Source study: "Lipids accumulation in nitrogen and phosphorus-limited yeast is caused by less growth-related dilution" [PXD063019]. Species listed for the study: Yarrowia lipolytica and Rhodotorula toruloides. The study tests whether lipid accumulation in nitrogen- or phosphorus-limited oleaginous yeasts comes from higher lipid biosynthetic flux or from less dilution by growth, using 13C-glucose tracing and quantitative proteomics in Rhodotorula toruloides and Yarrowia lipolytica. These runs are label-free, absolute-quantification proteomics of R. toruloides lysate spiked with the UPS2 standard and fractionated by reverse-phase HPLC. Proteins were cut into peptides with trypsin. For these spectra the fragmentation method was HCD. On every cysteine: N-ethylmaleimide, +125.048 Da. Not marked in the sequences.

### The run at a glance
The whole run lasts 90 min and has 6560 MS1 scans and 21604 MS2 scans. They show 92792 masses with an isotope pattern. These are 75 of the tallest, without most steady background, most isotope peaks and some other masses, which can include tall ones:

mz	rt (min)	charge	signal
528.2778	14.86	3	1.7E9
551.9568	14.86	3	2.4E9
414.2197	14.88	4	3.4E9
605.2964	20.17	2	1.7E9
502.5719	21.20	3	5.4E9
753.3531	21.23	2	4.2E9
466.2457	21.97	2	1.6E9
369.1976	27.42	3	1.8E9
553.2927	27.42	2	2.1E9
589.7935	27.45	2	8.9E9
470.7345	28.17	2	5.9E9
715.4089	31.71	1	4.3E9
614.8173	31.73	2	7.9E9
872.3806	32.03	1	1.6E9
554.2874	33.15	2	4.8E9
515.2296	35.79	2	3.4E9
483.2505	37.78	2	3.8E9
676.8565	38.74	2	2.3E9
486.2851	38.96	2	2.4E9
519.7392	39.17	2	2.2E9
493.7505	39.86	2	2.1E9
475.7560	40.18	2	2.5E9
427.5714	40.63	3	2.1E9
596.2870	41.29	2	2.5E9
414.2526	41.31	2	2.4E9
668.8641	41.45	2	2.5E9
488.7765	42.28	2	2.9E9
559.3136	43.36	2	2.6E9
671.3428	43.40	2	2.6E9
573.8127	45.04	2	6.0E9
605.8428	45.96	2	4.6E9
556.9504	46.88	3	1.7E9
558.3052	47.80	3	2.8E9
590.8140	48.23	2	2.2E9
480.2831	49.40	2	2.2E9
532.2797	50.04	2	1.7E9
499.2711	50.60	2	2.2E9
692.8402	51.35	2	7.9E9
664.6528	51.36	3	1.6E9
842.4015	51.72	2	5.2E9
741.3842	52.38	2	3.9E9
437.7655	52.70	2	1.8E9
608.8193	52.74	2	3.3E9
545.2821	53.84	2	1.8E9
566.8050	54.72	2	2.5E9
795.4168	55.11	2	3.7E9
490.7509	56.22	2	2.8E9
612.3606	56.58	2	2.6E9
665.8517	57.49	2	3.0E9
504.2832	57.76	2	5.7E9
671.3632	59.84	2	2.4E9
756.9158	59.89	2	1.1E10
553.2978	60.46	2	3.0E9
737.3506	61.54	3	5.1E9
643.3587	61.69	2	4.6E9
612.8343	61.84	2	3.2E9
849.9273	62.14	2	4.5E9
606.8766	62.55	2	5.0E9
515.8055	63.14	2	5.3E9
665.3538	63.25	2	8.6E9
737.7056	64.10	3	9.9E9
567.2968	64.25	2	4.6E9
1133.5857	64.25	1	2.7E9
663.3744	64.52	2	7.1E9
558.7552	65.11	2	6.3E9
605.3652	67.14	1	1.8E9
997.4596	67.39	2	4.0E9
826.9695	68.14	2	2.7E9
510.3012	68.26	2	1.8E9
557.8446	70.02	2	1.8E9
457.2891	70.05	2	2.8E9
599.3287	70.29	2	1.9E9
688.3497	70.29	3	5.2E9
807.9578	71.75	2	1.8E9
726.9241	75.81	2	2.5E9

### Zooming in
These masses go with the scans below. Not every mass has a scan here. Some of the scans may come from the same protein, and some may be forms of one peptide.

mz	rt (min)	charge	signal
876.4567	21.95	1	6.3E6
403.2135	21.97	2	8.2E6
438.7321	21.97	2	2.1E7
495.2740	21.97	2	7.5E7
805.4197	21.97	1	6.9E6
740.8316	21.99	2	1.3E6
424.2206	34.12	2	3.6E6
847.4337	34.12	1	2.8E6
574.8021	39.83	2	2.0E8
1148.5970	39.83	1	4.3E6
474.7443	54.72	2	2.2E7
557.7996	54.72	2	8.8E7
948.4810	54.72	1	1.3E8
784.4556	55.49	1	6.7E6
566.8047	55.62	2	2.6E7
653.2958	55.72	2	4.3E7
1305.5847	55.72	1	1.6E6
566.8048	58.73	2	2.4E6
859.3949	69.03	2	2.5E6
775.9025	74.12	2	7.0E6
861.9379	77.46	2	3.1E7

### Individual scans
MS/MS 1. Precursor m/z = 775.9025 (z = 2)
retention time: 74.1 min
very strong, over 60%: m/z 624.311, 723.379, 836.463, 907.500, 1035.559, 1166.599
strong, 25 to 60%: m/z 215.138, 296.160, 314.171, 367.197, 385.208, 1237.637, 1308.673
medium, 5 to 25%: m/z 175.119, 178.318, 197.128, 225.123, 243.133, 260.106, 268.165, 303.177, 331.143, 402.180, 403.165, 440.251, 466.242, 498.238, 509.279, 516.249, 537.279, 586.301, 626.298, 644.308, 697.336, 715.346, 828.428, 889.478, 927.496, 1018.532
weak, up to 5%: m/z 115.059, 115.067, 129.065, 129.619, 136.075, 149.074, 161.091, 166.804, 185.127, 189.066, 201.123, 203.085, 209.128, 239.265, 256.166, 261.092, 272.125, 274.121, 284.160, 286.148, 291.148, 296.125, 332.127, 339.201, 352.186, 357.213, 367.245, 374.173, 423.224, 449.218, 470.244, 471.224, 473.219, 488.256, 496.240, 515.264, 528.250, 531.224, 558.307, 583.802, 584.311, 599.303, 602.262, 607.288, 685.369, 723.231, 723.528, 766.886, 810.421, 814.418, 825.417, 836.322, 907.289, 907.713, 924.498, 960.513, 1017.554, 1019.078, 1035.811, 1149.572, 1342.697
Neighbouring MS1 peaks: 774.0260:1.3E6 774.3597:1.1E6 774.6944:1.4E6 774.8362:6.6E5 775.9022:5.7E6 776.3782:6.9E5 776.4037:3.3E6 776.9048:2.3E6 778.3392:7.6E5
Proposed peptide: EIAAMQALVSAYQR [near certain, 99%]
Ions assigned:
y1	175.119
y2	303.177
y3	466.242
y4	537.279
y5	624.311
y6	723.379
y7	836.463
y8	907.500
y9	1035.559
y10	1166.599
y10++	583.802
y11	1237.637
y12	1308.673
b2	243.133
b3	314.171
b4	385.208
b5	516.249
b6	644.308
b7	715.346
b8	828.428
b9	927.496
y2-NH3	286.148
y3-NH3	449.218
y5-NH3	607.288
y9-H2O	1017.554
y9-NH3	1018.532
y9-H2O++	509.279
y10-NH3	1149.572
b2-H2O	225.123
b3-H2O	296.160
b4-H2O	367.197
b5-H2O	498.238
b6-H2O	626.298
b7-H2O	697.336
b8-H2O	810.421
a2	215.138
a4	357.213
a5	488.256
int. IA	185.127
int. AM	203.085
int. IAA	256.166
int. MQ	260.106
int. AAM	274.121
int. AMQ	331.143
int. AAMQ	402.180
immonium Y	136.075

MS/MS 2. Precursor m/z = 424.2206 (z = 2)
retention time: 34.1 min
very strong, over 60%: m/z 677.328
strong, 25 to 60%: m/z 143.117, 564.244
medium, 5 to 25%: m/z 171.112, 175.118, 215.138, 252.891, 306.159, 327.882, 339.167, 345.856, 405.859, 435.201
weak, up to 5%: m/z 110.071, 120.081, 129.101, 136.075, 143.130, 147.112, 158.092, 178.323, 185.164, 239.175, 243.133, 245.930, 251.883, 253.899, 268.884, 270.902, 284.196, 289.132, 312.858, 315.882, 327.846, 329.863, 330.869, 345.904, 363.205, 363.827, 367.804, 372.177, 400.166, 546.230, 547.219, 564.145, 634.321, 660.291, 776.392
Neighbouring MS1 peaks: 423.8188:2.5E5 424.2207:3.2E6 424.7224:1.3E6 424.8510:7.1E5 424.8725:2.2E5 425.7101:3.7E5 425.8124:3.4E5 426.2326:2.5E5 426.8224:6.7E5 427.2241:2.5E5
Proposed peptide: AVLEEMR [near certain, 99%]
Ions assigned:
y1	175.118
y2	306.159
y3	435.201
y4	564.244
y5	677.328
y5++	339.167
y6	776.392
b2	171.112
b3	284.196
y1-NH3	158.092
y2-NH3	289.132
y4-H2O	546.230
y4-NH3	547.219
a2	143.117
int. LE-CO	215.138
int. LE	243.133
int. LEE	372.177

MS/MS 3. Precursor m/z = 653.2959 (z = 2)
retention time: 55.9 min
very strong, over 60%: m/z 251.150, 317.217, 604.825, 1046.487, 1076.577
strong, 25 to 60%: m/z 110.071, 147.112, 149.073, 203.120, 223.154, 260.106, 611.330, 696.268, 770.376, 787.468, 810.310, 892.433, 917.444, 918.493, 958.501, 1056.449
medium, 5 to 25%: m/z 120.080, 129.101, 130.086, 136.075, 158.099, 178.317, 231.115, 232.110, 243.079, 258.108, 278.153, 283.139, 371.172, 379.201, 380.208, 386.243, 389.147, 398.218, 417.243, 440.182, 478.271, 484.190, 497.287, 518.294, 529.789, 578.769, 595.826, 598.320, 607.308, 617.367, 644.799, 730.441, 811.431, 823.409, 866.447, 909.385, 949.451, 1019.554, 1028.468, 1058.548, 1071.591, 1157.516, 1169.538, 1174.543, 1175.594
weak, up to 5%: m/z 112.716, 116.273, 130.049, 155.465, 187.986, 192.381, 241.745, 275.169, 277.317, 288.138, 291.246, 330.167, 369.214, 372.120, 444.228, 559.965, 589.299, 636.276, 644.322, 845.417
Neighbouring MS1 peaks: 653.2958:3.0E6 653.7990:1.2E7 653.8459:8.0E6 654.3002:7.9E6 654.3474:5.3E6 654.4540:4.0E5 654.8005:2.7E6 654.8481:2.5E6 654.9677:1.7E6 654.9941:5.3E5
Proposed peptide: MQEFYEVTMK [near certain, 99%]
Ions assigned:
y1	147.112
y2	278.153
y3	379.201
y4	478.271
y5	607.308
y6	770.376
y7	917.444
y8	1046.487
y9	1174.543
b2	260.106
b3	389.147
y1-H2O	129.101
y1-NH3	130.086
y5-H2O	589.299
y8-H2O	1028.468
y9-NH3	1157.516
y9-H2O++	578.769
b2-NH3	243.079
b3-NH3	372.120
b6-H2O	810.310
b7-H2O	909.385
a2	232.110
int. EVT	330.167
int. EFY	440.182
immonium F	120.080
immonium Y	136.075

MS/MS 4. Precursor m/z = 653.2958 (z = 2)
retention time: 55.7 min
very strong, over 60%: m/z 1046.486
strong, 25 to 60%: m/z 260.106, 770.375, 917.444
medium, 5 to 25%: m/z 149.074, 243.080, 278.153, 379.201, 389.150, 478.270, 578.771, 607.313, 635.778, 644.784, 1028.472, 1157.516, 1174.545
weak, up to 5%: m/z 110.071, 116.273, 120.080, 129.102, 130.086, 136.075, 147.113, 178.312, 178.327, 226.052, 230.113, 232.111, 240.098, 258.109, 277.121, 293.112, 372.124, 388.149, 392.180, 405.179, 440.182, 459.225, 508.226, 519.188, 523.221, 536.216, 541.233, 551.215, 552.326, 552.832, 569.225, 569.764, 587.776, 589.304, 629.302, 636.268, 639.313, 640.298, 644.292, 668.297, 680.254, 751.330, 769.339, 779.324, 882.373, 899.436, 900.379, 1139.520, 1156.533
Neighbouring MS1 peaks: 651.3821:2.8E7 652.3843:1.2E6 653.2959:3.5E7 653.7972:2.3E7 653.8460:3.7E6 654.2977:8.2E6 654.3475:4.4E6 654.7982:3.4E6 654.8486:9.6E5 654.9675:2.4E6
Same precursor as scan 3 and at about the same time. Shared peaks include that scan's y2, y3, y4, y5, y6, y7, y8 and y9.
Proposed peptide: MQEFYEVTMK [near certain, 99%]
Ions assigned:
y1	147.113
y2	278.153
y3	379.201
y4	478.270
y5	607.313
y6	770.375
y7	917.444
y7++	459.225
y8	1046.486
y9	1174.545
y9++	587.776
b2	260.106
b3	389.150
b4	536.216
y1-H2O	129.102
y1-NH3	130.086
y5-H2O	589.304
y7-H2O	899.436
y8-H2O	1028.472
y9-H2O	1156.533
y9-NH3	1157.516
y9-H2O++	578.771
b2-NH3	243.080
b3-NH3	372.124
b4-NH3	519.188
a2	232.111
a4	508.226
prec-H2O++	644.292
prec-NH3++	644.784
int. QE-CO	230.113
int. QE-H2O	240.098
int. QE	258.109
int. YE	293.112
int. YEV	392.180
int. QEF	405.179
int. EFY	440.182
int. EFYE	569.225
immonium F	120.080
immonium Y	136.075

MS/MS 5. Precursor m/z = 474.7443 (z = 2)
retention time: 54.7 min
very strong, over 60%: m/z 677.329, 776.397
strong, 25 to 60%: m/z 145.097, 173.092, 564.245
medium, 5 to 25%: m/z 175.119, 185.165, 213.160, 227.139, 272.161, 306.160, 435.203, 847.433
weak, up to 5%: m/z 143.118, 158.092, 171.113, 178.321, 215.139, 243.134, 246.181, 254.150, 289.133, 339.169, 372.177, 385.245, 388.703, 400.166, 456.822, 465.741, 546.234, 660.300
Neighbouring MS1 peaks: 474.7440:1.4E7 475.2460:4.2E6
Against scan 2, the neutral mass is about 101.05 Da heavier. Shared peaks include scan 2's y1, y2, y3, y4, y5, y5++ and y6. Moved by the same mass: that scan's b2 to 272.161 (b3 here), b3 to 385.245 (b4 here).
Proposed peptide: TAVLEEMR [near certain, 99%]
Ions assigned:
y1	175.119
y2	306.160
y3	435.203
y4	564.245
y5	677.329
y5++	339.169
y6	776.397
y6++	388.703
y7	847.433
b2	173.092
b3	272.161
b4	385.245
y1-NH3	158.092
y2-NH3	289.133
y4-H2O	546.234
y5-NH3	660.300
b3-H2O	254.150
a2	145.097
prec-H2O++	465.741
int. AV-CO	143.118
int. AV	171.113
int. VL-CO	185.165
int. VL	213.160
int. LE-CO	215.139
int. LE	243.134
int. LEE	372.177

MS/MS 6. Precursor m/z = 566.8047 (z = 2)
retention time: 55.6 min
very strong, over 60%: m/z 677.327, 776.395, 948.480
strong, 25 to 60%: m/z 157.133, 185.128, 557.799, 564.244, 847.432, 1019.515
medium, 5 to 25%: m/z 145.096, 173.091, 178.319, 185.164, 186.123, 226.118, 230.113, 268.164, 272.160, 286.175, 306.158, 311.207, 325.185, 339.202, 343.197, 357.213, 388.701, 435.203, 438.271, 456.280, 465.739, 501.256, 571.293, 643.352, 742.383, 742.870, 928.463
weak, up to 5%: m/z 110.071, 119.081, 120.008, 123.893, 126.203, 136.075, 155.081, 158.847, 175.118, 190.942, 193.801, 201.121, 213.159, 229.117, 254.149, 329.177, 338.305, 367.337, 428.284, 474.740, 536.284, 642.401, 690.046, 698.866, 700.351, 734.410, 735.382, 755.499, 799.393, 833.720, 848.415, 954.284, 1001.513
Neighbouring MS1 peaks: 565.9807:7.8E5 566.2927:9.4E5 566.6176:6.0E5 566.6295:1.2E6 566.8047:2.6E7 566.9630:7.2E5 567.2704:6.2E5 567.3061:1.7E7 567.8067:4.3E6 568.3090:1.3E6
Relative to scan 5, this peptide measures about 184.12 Da heavier. Recurring here: that scan's y1, y2, y3, y4, y5, y6, y6++ and y7. Shifted by that mass: scan 5's b2 to 357.213 (b4 here), b3 to 456.280 (b5 here).
Proposed peptide: IATAVLEEMR [near certain, 99%]
Ions assigned:
y1	175.118
y2	306.158
y3	435.203
y4	564.244
y5	677.327
y6	776.395
y6++	388.701
y7	847.432
y8	948.480
y8++	474.740
y9	1019.515
b2	185.128
b3	286.175
b4	357.213
b5	456.280
y8-H2O++	465.739
y9-H2O	1001.513
y9-H2O++	501.256
b3-H2O	268.164
b4-H2O	339.202
b5-H2O	438.271
a2	157.133
a5	428.284
prec-H2O++	557.799
int. AT-CO	145.096
int. AT-H2O	155.081
int. AT	173.091
int. VL-CO	185.164
int. VL	213.159
int. TAV-H2O	254.149
int. TAV	272.160
int. ATAV	343.197

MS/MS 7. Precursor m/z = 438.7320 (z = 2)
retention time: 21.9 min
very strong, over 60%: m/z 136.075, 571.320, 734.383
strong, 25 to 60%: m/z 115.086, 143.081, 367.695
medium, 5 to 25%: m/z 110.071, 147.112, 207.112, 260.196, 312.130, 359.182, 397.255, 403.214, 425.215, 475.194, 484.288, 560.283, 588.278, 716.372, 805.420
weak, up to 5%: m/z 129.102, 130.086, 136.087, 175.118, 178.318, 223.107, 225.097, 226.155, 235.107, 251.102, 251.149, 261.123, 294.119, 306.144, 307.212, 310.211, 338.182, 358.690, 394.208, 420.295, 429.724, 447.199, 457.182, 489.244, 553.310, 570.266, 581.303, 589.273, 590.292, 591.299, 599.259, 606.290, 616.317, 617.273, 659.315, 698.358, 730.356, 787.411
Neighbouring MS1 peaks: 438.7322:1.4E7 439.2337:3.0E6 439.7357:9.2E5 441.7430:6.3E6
Proposed peptide: AAYSSHLK [near certain, 99%]
Ions assigned:
y1	147.112
y2	260.196
y3	397.255
y4	484.288
y5	571.320
y6	734.383
y6++	367.695
y7	805.420
y7++	403.214
b2	143.081
b3	306.144
b6	617.273
b7	730.356
y1-H2O	129.102
y1-NH3	130.086
y5-H2O	553.310
y6-H2O	716.372
y6-H2O++	358.690
y6-NH3++	359.182
y7-H2O	787.411
y7-H2O++	394.208
b6-H2O	599.259
a2	115.086
a6	589.273
prec-H2O++	429.724
int. AY-CO	207.112
int. YS-CO	223.107
int. SH	225.097
int. AY	235.107
int. YS	251.102
int. HL	251.149
int. SSH-H2O	294.119
int. SSH	312.130
int. SHL	338.182
int. SSHL	425.215
int. YSSH	475.194
immonium H	110.071
immonium Y	136.075

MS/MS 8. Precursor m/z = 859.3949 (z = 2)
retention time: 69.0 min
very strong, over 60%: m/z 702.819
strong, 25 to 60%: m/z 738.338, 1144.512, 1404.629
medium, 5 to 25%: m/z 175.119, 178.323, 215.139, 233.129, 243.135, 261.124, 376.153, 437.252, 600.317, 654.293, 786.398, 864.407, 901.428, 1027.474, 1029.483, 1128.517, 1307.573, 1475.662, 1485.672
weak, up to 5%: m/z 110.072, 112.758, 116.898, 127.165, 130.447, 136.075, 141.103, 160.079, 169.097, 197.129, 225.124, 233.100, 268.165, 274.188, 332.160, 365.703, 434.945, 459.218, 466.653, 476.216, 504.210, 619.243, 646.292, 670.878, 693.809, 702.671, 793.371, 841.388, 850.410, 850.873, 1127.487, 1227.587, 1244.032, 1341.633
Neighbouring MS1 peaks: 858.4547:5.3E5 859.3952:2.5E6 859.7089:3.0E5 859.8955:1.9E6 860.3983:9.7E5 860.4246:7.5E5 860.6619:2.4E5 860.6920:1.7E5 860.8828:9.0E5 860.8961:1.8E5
Proposed peptide: ELAPYDQDWYYVR [near certain, 99%]
Ions assigned:
y1	175.119
y2	274.188
y3	437.252
y4	600.317
y5	786.398
y6	901.428
y7	1029.483
y8	1144.512
y9	1307.573
y9++	654.293
y10	1404.629
y10++	702.819
y11	1475.662
y11++	738.338
b2	243.135
y8-NH3	1127.487
y10-H2O++	693.809
b2-H2O	225.124
a2	215.139
int. AP-CO	141.103
int. AP	169.097
int. PY-CO	233.129
int. PY	261.124
int. APY	332.160
int. PYD	376.153
int. PYDQ	504.210
int. PYDQD	619.243
immonium Y	136.075

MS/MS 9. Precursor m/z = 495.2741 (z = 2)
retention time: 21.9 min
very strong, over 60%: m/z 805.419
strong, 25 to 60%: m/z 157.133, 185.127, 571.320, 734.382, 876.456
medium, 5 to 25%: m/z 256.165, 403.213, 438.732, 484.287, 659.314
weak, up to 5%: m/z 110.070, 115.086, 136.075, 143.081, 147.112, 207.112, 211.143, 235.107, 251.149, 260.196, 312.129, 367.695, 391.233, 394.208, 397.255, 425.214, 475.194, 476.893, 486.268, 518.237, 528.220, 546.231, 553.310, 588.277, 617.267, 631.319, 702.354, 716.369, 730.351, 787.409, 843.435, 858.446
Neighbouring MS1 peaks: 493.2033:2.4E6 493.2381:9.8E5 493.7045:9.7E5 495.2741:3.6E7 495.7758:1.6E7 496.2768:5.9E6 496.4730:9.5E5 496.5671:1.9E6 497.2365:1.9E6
Compared with scan 7, the neutral mass is about 113.08 Da heavier. The two peak together, so the shorter may have broken off the longer in the ion source. The peaks in common include scan 7's y2, y3, y4, y5, y6, y6++, y7 and y7++. Moved by the same mass: that scan's b2 to 256.165 (b3 here), b6 to 730.351 (b7 here), b7 to 843.435 (b8 here).
Proposed peptide: IAAYSSHLK [near certain, 99%]
Ions assigned:
y1	147.112
y2	260.196
y3	397.255
y4	484.287
y5	571.320
y6	734.382
y6++	367.695
y7	805.419
y7++	403.213
y8	876.456
y8++	438.732
b2	185.127
b3	256.165
b7	730.351
b8	843.435
y5-H2O	553.310
y6-H2O	716.369
y7-H2O	787.409
y7-H2O++	394.208
y8-H2O	858.446
a2	157.133
a7	702.354
prec-H2O++	486.268
int. AA-CO	115.086
int. AA	143.081
int. AY-CO	207.112
int. AY	235.107
int. HL	251.149
int. SSH	312.129
int. SSHL	425.214
int. YSSH	475.194
immonium H	110.070
immonium Y	136.075

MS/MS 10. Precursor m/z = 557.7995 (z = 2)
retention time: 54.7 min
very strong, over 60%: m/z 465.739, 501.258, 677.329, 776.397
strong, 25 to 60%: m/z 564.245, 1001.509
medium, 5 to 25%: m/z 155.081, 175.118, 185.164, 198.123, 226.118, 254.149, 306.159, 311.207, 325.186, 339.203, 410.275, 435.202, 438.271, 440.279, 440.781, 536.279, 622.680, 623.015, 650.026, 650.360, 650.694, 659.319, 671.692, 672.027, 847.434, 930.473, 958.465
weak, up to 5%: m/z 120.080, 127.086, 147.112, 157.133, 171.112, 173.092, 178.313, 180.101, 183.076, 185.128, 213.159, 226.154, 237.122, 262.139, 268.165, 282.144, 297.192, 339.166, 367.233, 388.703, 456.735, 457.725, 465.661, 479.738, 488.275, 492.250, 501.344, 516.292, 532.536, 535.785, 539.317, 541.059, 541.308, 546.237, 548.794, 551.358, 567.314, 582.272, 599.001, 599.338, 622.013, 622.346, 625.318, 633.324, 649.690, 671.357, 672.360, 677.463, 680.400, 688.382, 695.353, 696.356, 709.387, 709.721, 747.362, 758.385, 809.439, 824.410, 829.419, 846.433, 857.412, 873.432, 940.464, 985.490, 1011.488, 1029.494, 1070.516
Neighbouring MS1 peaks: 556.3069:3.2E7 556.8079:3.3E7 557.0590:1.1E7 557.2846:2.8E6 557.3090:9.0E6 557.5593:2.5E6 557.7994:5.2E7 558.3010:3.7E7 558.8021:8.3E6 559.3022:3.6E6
Against scan 6, the neutral mass is about 18.01 Da lighter. The peaks in common include scan 6's y1, y2, y3, y4, y5, y6, y6++ and y7. Moved by the same mass, divided by the ion's charge: that scan's b3 to 268.165, b4 to 339.203, b5 to 438.271, y8 to 930.473, y8++ to 465.739.
Proposed peptide: IAT[Dehydrated]AVLEEMR [very likely, 90%]
Ions assigned:
y1	175.118
y2	306.159
y3	435.202
y4	564.245
y5	677.329
y5++	339.166
y6	776.397
y6++	388.703
y7	847.434
y8	930.473
y8++	465.739
y9	1001.509
y9++	501.258
b2	185.128
b3	268.165
b4	339.203
b5	438.271
b6	551.358
b7	680.400
b8	809.439
y4-H2O	546.237
y5-H2O	659.319
y6-H2O	758.385
y7-H2O	829.419
y8-H2O++	456.735
y9-H2O++	492.250
a2	157.133
a4	311.207
a5	410.275
prec-H2O++	548.794
int. AT[Dehydrated]-CO	127.086
int. AT[Dehydrated]	155.081
int. AV	171.112
int. VL-CO	185.164
int. VL	213.159
int. AT[Dehydrated]A	226.118
int. T[Dehydrated]AV	254.149
int. AT[Dehydrated]AV	325.186
int. T[Dehydrated]AVL	367.233

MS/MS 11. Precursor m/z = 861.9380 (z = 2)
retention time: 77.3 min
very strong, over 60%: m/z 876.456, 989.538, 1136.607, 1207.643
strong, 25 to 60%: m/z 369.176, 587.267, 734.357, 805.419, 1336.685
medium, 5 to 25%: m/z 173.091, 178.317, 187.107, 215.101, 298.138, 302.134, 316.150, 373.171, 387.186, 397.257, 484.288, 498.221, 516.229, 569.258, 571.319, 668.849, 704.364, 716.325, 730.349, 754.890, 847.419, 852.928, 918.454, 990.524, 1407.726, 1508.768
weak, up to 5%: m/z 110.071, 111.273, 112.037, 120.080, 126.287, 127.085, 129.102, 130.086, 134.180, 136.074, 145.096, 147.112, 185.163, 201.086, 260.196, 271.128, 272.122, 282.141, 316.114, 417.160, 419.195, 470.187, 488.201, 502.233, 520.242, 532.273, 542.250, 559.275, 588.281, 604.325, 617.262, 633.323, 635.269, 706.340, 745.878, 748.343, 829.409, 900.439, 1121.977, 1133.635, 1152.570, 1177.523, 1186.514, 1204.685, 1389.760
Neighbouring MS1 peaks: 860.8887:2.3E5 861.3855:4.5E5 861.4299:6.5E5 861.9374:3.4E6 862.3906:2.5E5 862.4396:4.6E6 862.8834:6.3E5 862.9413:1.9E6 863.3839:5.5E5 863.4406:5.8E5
Compared with scan 9, this peptide measures about 733.33 Da heavier. Shared peaks include scan 9's y1, y2, y3, y4, y5, y7 and y8. Shifted by that mass: that scan's b2 to 918.454 (b9 here).
Proposed peptide: DVTAEAFIAAYSSHLK [near certain, 99%]
Ions assigned:
y1	147.112
y2	260.196
y3	397.257
y4	484.288
y5	571.319
y7	805.419
y8	876.456
y9	989.538
y10	1136.607
y11	1207.643
y11++	604.325
y12	1336.685
y12++	668.849
y13	1407.726
y13++	704.364
y14	1508.768
y14++	754.890
b2	215.101
b3	316.150
b4	387.186
b5	516.229
b6	587.267
b8	847.419
b9	918.454
y1-H2O	129.102
y1-NH3	130.086
y14-H2O++	745.878
b3-H2O	298.138
b4-H2O	369.176
b5-H2O	498.221
b6-H2O	569.258
b7-H2O	716.325
b8-H2O	829.409
b9-H2O	900.439
a2	187.107
prec-H2O++	852.928
int. TA-CO	145.096
int. TA	173.091
int. AE	201.086
int. AEA	272.122
int. TAE	302.134
int. TAEA	373.171
immonium H	110.071
immonium F	120.080
immonium Y	136.074

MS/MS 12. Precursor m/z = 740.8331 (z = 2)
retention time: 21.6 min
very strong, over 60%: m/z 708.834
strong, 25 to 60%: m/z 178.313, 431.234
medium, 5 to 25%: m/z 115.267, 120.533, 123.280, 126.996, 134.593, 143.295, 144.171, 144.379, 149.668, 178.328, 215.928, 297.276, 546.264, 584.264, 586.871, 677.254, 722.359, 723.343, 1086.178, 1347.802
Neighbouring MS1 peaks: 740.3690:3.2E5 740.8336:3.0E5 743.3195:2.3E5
Proposed peptide: no peptide assigned

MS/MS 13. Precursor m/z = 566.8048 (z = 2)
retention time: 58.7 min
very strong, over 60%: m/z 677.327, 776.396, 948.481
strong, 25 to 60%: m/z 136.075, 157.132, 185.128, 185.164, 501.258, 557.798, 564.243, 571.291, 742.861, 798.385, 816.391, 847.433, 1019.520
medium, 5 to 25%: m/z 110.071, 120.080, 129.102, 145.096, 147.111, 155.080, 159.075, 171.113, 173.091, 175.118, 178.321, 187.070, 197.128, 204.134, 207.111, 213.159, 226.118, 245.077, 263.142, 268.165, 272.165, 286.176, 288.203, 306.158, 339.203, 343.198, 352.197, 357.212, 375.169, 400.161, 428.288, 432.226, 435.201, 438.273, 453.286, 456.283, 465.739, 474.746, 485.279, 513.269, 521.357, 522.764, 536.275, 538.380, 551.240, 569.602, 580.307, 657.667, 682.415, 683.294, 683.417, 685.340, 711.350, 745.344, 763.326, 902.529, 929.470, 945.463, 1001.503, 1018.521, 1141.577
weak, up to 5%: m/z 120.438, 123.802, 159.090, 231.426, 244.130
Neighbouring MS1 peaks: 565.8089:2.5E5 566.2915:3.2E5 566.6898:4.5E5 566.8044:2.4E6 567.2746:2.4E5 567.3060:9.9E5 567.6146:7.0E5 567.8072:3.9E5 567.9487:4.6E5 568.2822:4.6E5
The same precursor as scan 6, but 3 min later. Shared peaks include that scan's y3, y4, y5, y6, y7, y8, y8++ and y9.
Proposed peptide: IATAVLEEMR [near certain, 99%]
Ions assigned:
y1	175.118
y2	306.158
y3	435.201
y4	564.243
y5	677.327
y6	776.396
y7	847.433
y8	948.481
y8++	474.746
y9	1019.520
b2	185.128
b3	286.176
b4	357.212
b5	456.283
y8-H2O++	465.739
y9-H2O	1001.503
y9-H2O++	501.258
b3-H2O	268.165
b4-H2O	339.203
b5-H2O	438.273
a2	157.132
a5	428.288
prec-H2O++	557.798
int. AT-CO	145.096
int. AT-H2O	155.080
int. AV	171.113
int. AT	173.091
int. VL-CO	185.164
int. VL	213.159
int. ATA-H2O	226.118
int. ATA	244.130
int. ATAV	343.198

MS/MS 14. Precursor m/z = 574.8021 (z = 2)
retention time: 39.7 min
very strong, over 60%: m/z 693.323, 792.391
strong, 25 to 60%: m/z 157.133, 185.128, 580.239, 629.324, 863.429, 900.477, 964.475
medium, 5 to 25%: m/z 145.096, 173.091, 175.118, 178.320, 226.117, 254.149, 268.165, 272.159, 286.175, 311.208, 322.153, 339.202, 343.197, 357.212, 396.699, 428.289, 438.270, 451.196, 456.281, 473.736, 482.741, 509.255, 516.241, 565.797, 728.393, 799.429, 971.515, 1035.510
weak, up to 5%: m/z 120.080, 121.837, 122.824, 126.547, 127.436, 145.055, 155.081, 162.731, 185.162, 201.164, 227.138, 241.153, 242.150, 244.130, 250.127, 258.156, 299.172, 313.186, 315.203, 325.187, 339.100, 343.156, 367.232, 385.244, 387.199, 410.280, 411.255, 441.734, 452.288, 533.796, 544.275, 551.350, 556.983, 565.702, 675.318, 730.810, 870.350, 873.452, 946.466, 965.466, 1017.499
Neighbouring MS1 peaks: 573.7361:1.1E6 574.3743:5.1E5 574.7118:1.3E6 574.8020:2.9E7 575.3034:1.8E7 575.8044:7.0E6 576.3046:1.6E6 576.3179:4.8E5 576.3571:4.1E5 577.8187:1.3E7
Compared with scan 13, the neutral mass is about 15.99 Da heavier. Shared peaks include that scan's b2, b3, b4, b5 and y1. Moved by the same mass: that scan's y2 to 322.153, y3 to 451.196, y4 to 580.239, y5 to 693.323, y6 to 792.391.
Proposed peptide: IATAVLEEM[Oxidation]R [near certain, 99%]
Ions assigned:
y1	175.118
y2	322.153
y3	451.196
y4	580.239
y5	693.323
y6	792.391
y6++	396.699
y7	863.429
y8	964.475
y8++	482.741
y9	1035.510
b2	185.128
b3	286.175
b4	357.212
b5	456.281
y2-CH4SO	258.156
y3-CH4SO	387.199
y4-CH4SO	516.241
y5-CH4SO	629.324
y5-H2O	675.318
y6-CH4SO	728.393
y7-CH4SO	799.429
y8-CH4SO	900.477
y8-H2O	946.466
y8-H2O++	473.736
y9-CH4SO	971.515
y9-H2O	1017.499
y9-H2O++	509.255
b3-H2O	268.165
b4-H2O	339.202
b5-H2O	438.270
b6-H2O	551.350
a2	157.133
a5	428.289
prec-H2O++	565.797
int. AT-CO	145.096
int. AT-H2O	155.081
int. AT	173.091
int. ATA-H2O	226.117
int. ATA	244.130
int. TAV-H2O	254.149
int. TAV	272.159
int. ATAV	343.197
int. TAVL	385.244

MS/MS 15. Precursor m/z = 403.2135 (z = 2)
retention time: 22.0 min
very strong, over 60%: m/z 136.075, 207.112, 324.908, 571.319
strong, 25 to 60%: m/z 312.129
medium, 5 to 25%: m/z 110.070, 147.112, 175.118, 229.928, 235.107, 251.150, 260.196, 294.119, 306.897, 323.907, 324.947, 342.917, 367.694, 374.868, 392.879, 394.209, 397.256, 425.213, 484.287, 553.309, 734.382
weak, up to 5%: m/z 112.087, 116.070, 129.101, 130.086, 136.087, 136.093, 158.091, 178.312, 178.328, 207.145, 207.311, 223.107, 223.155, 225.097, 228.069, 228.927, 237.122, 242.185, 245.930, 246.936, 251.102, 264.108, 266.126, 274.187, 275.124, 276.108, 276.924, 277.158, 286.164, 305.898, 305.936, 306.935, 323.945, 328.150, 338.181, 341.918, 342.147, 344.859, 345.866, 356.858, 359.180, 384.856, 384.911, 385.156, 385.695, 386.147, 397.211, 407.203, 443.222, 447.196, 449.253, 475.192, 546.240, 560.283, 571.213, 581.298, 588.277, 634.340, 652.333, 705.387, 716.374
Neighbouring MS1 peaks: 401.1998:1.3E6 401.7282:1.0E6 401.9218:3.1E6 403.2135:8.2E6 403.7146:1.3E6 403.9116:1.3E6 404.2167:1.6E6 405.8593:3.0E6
Relative to scan 7, the neutral mass is about 71.04 Da lighter. The two peak together, so the shorter may have broken off the longer in the ion source. Shared peaks include scan 7's y1, y2, y3, y4, y5, y6 and y6++. Shifted by that mass: that scan's b3 to 235.107 (b2 here).
Proposed peptide: AYSSHLK [near certain, 99%]
Ions assigned:
y1	147.112
y2	260.196
y3	397.256
y4	484.287
y5	571.319
y5++	286.164
y6	734.382
y6++	367.694
b2	235.107
y1-H2O	129.101
y1-NH3	130.086
y2-H2O	242.185
y5-H2O	553.309
y5-H2O++	277.158
y6-H2O	716.374
y6-NH3++	359.180
a2	207.112
prec-H2O++	394.209
int. YS-CO	223.107
int. HL-CO	223.155
int. SH	225.097
int. YS	251.102
int. HL	251.150
int. SSH-H2O	294.119
int. SSH	312.129
int. SHL	338.181
int. SSHL	425.213
int. YSSH	475.192
immonium H	110.070
immonium Y	136.075

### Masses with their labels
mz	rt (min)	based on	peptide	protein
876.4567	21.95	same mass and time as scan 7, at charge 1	AAYSSHLK	BY PROTMAP: gi|472581449|gb|EMS19183.1| 40S ribosomal protein s19 [Rhodosporidium toruloides NP11] gi|647397100|emb|CDR39868.1| RHTO0S04e11188g1_1 [Rhodosporidium toruloides] (A0A0K3CNI1)
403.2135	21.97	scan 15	AYSSHLK	BY PROTMAP: gi|472581449|gb|EMS19183.1| 40S ribosomal protein s19 [Rhodosporidium toruloides NP11] gi|647397100|emb|CDR39868.1| RHTO0S04e11188g1_1 [Rhodosporidium toruloides] (A0A0K3CNI1)
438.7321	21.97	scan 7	AAYSSHLK	BY PROTMAP: gi|472581449|gb|EMS19183.1| 40S ribosomal protein s19 [Rhodosporidium toruloides NP11] gi|647397100|emb|CDR39868.1| RHTO0S04e11188g1_1 [Rhodosporidium toruloides] (A0A0K3CNI1)
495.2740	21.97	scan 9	IAAYSSHLK	BY PROTMAP: gi|472581449|gb|EMS19183.1| 40S ribosomal protein s19 [Rhodosporidium toruloides NP11] gi|647397100|emb|CDR39868.1| RHTO0S04e11188g1_1 [Rhodosporidium toruloides] (A0A0K3CNI1)
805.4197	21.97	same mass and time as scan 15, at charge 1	AYSSHLK	BY PROTMAP: gi|472581449|gb|EMS19183.1| 40S ribosomal protein s19 [Rhodosporidium toruloides NP11] gi|647397100|emb|CDR39868.1| RHTO0S04e11188g1_1 [Rhodosporidium toruloides] (A0A0K3CNI1)
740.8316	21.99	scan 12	unassigned	-
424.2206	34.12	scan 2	AVLEEMR	BY PROTMAP: gi|472581449|gb|EMS19183.1| 40S ribosomal protein s19 [Rhodosporidium toruloides NP11] gi|647397100|emb|CDR39868.1| RHTO0S04e11188g1_1 [Rhodosporidium toruloides] (A0A0K3CNI1)
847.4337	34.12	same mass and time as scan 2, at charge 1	AVLEEMR	BY PROTMAP: gi|472581449|gb|EMS19183.1| 40S ribosomal protein s19 [Rhodosporidium toruloides NP11] gi|647397100|emb|CDR39868.1| RHTO0S04e11188g1_1 [Rhodosporidium toruloides] (A0A0K3CNI1)
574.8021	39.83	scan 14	IATAVLEEM[Oxidation]R	BY PROTMAP: gi|472581449|gb|EMS19183.1| 40S ribosomal protein s19 [Rhodosporidium toruloides NP11] gi|647397100|emb|CDR39868.1| RHTO0S04e11188g1_1 [Rhodosporidium toruloides] (A0A0K3CNI1)
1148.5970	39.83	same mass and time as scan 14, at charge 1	IATAVLEEM[Oxidation]R	BY PROTMAP: gi|472581449|gb|EMS19183.1| 40S ribosomal protein s19 [Rhodosporidium toruloides NP11] gi|647397100|emb|CDR39868.1| RHTO0S04e11188g1_1 [Rhodosporidium toruloides] (A0A0K3CNI1)
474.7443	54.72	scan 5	TAVLEEMR	BY PROTMAP: gi|472581449|gb|EMS19183.1| 40S ribosomal protein s19 [Rhodosporidium toruloides NP11] gi|647397100|emb|CDR39868.1| RHTO0S04e11188g1_1 [Rhodosporidium toruloides] (A0A0K3CNI1)
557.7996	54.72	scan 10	IAT[Dehydrated]AVLEEMR	BY PROTMAP: gi|472581449|gb|EMS19183.1| 40S ribosomal protein s19 [Rhodosporidium toruloides NP11] gi|647397100|emb|CDR39868.1| RHTO0S04e11188g1_1 [Rhodosporidium toruloides] (A0A0K3CNI1)
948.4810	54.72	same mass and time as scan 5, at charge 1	TAVLEEMR	BY PROTMAP: gi|472581449|gb|EMS19183.1| 40S ribosomal protein s19 [Rhodosporidium toruloides NP11] gi|647397100|emb|CDR39868.1| RHTO0S04e11188g1_1 [Rhodosporidium toruloides] (A0A0K3CNI1)
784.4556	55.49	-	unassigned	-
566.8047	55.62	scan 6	IATAVLEEMR	BY PROTMAP: gi|472581449|gb|EMS19183.1| 40S ribosomal protein s19 [Rhodosporidium toruloides NP11] gi|647397100|emb|CDR39868.1| RHTO0S04e11188g1_1 [Rhodosporidium toruloides] (A0A0K3CNI1)
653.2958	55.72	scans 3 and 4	MQEFYEVTMK	COP9 signalosome complex subunit 2 (A0A0K3C3R4)
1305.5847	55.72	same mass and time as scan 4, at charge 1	MQEFYEVTMK	COP9 signalosome complex subunit 2 (A0A0K3C3R4)
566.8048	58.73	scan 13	IATAVLEEMR	BY PROTMAP: gi|472581449|gb|EMS19183.1| 40S ribosomal protein s19 [Rhodosporidium toruloides NP11] gi|647397100|emb|CDR39868.1| RHTO0S04e11188g1_1 [Rhodosporidium toruloides] (A0A0K3CNI1)
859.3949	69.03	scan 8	ELAPYDQDWYYVR	BY PROTMAP: gi|472581449|gb|EMS19183.1| 40S ribosomal protein s19 [Rhodosporidium toruloides NP11] gi|647397100|emb|CDR39868.1| RHTO0S04e11188g1_1 [Rhodosporidium toruloides] (A0A0K3CNI1)
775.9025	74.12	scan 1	EIAAMQALVSAYQR	COP9 signalosome complex subunit 2 (A0A0K3C3R4)
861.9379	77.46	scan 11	DVTAEAFIAAYSSHLK	BY PROTMAP: gi|472581449|gb|EMS19183.1| 40S ribosomal protein s19 [Rhodosporidium toruloides NP11] gi|647397100|emb|CDR39868.1| RHTO0S04e11188g1_1 [Rhodosporidium toruloides] (A0A0K3CNI1)

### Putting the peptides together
- Scans 1, 3 and 4: 2 peptides of COP9 signalosome complex subunit 2 (FGENESH: predicted gene_1.75, A0A0K3C3R4). These scans cover residues 130-139 and 311-324 of its 480 residues.
- Scans 2, 5, 6, 7, 8, 9, 10, 11, 13, 14 and 15: 8 peptides of BY PROTMAP: gi|472581449|gb|EMS19183.1| 40S ribosomal protein s19 [Rhodosporidium toruloides NP11] gi|647397100|emb|CDR39868.1| RHTO0S04e11188g1_1 [Rhodosporidium toruloides] (FGENESH: predicted gene_8.452, A0A0K3CNI1). These scans cover residues 6-21, 42-54 and 133-142 of its 148 residues.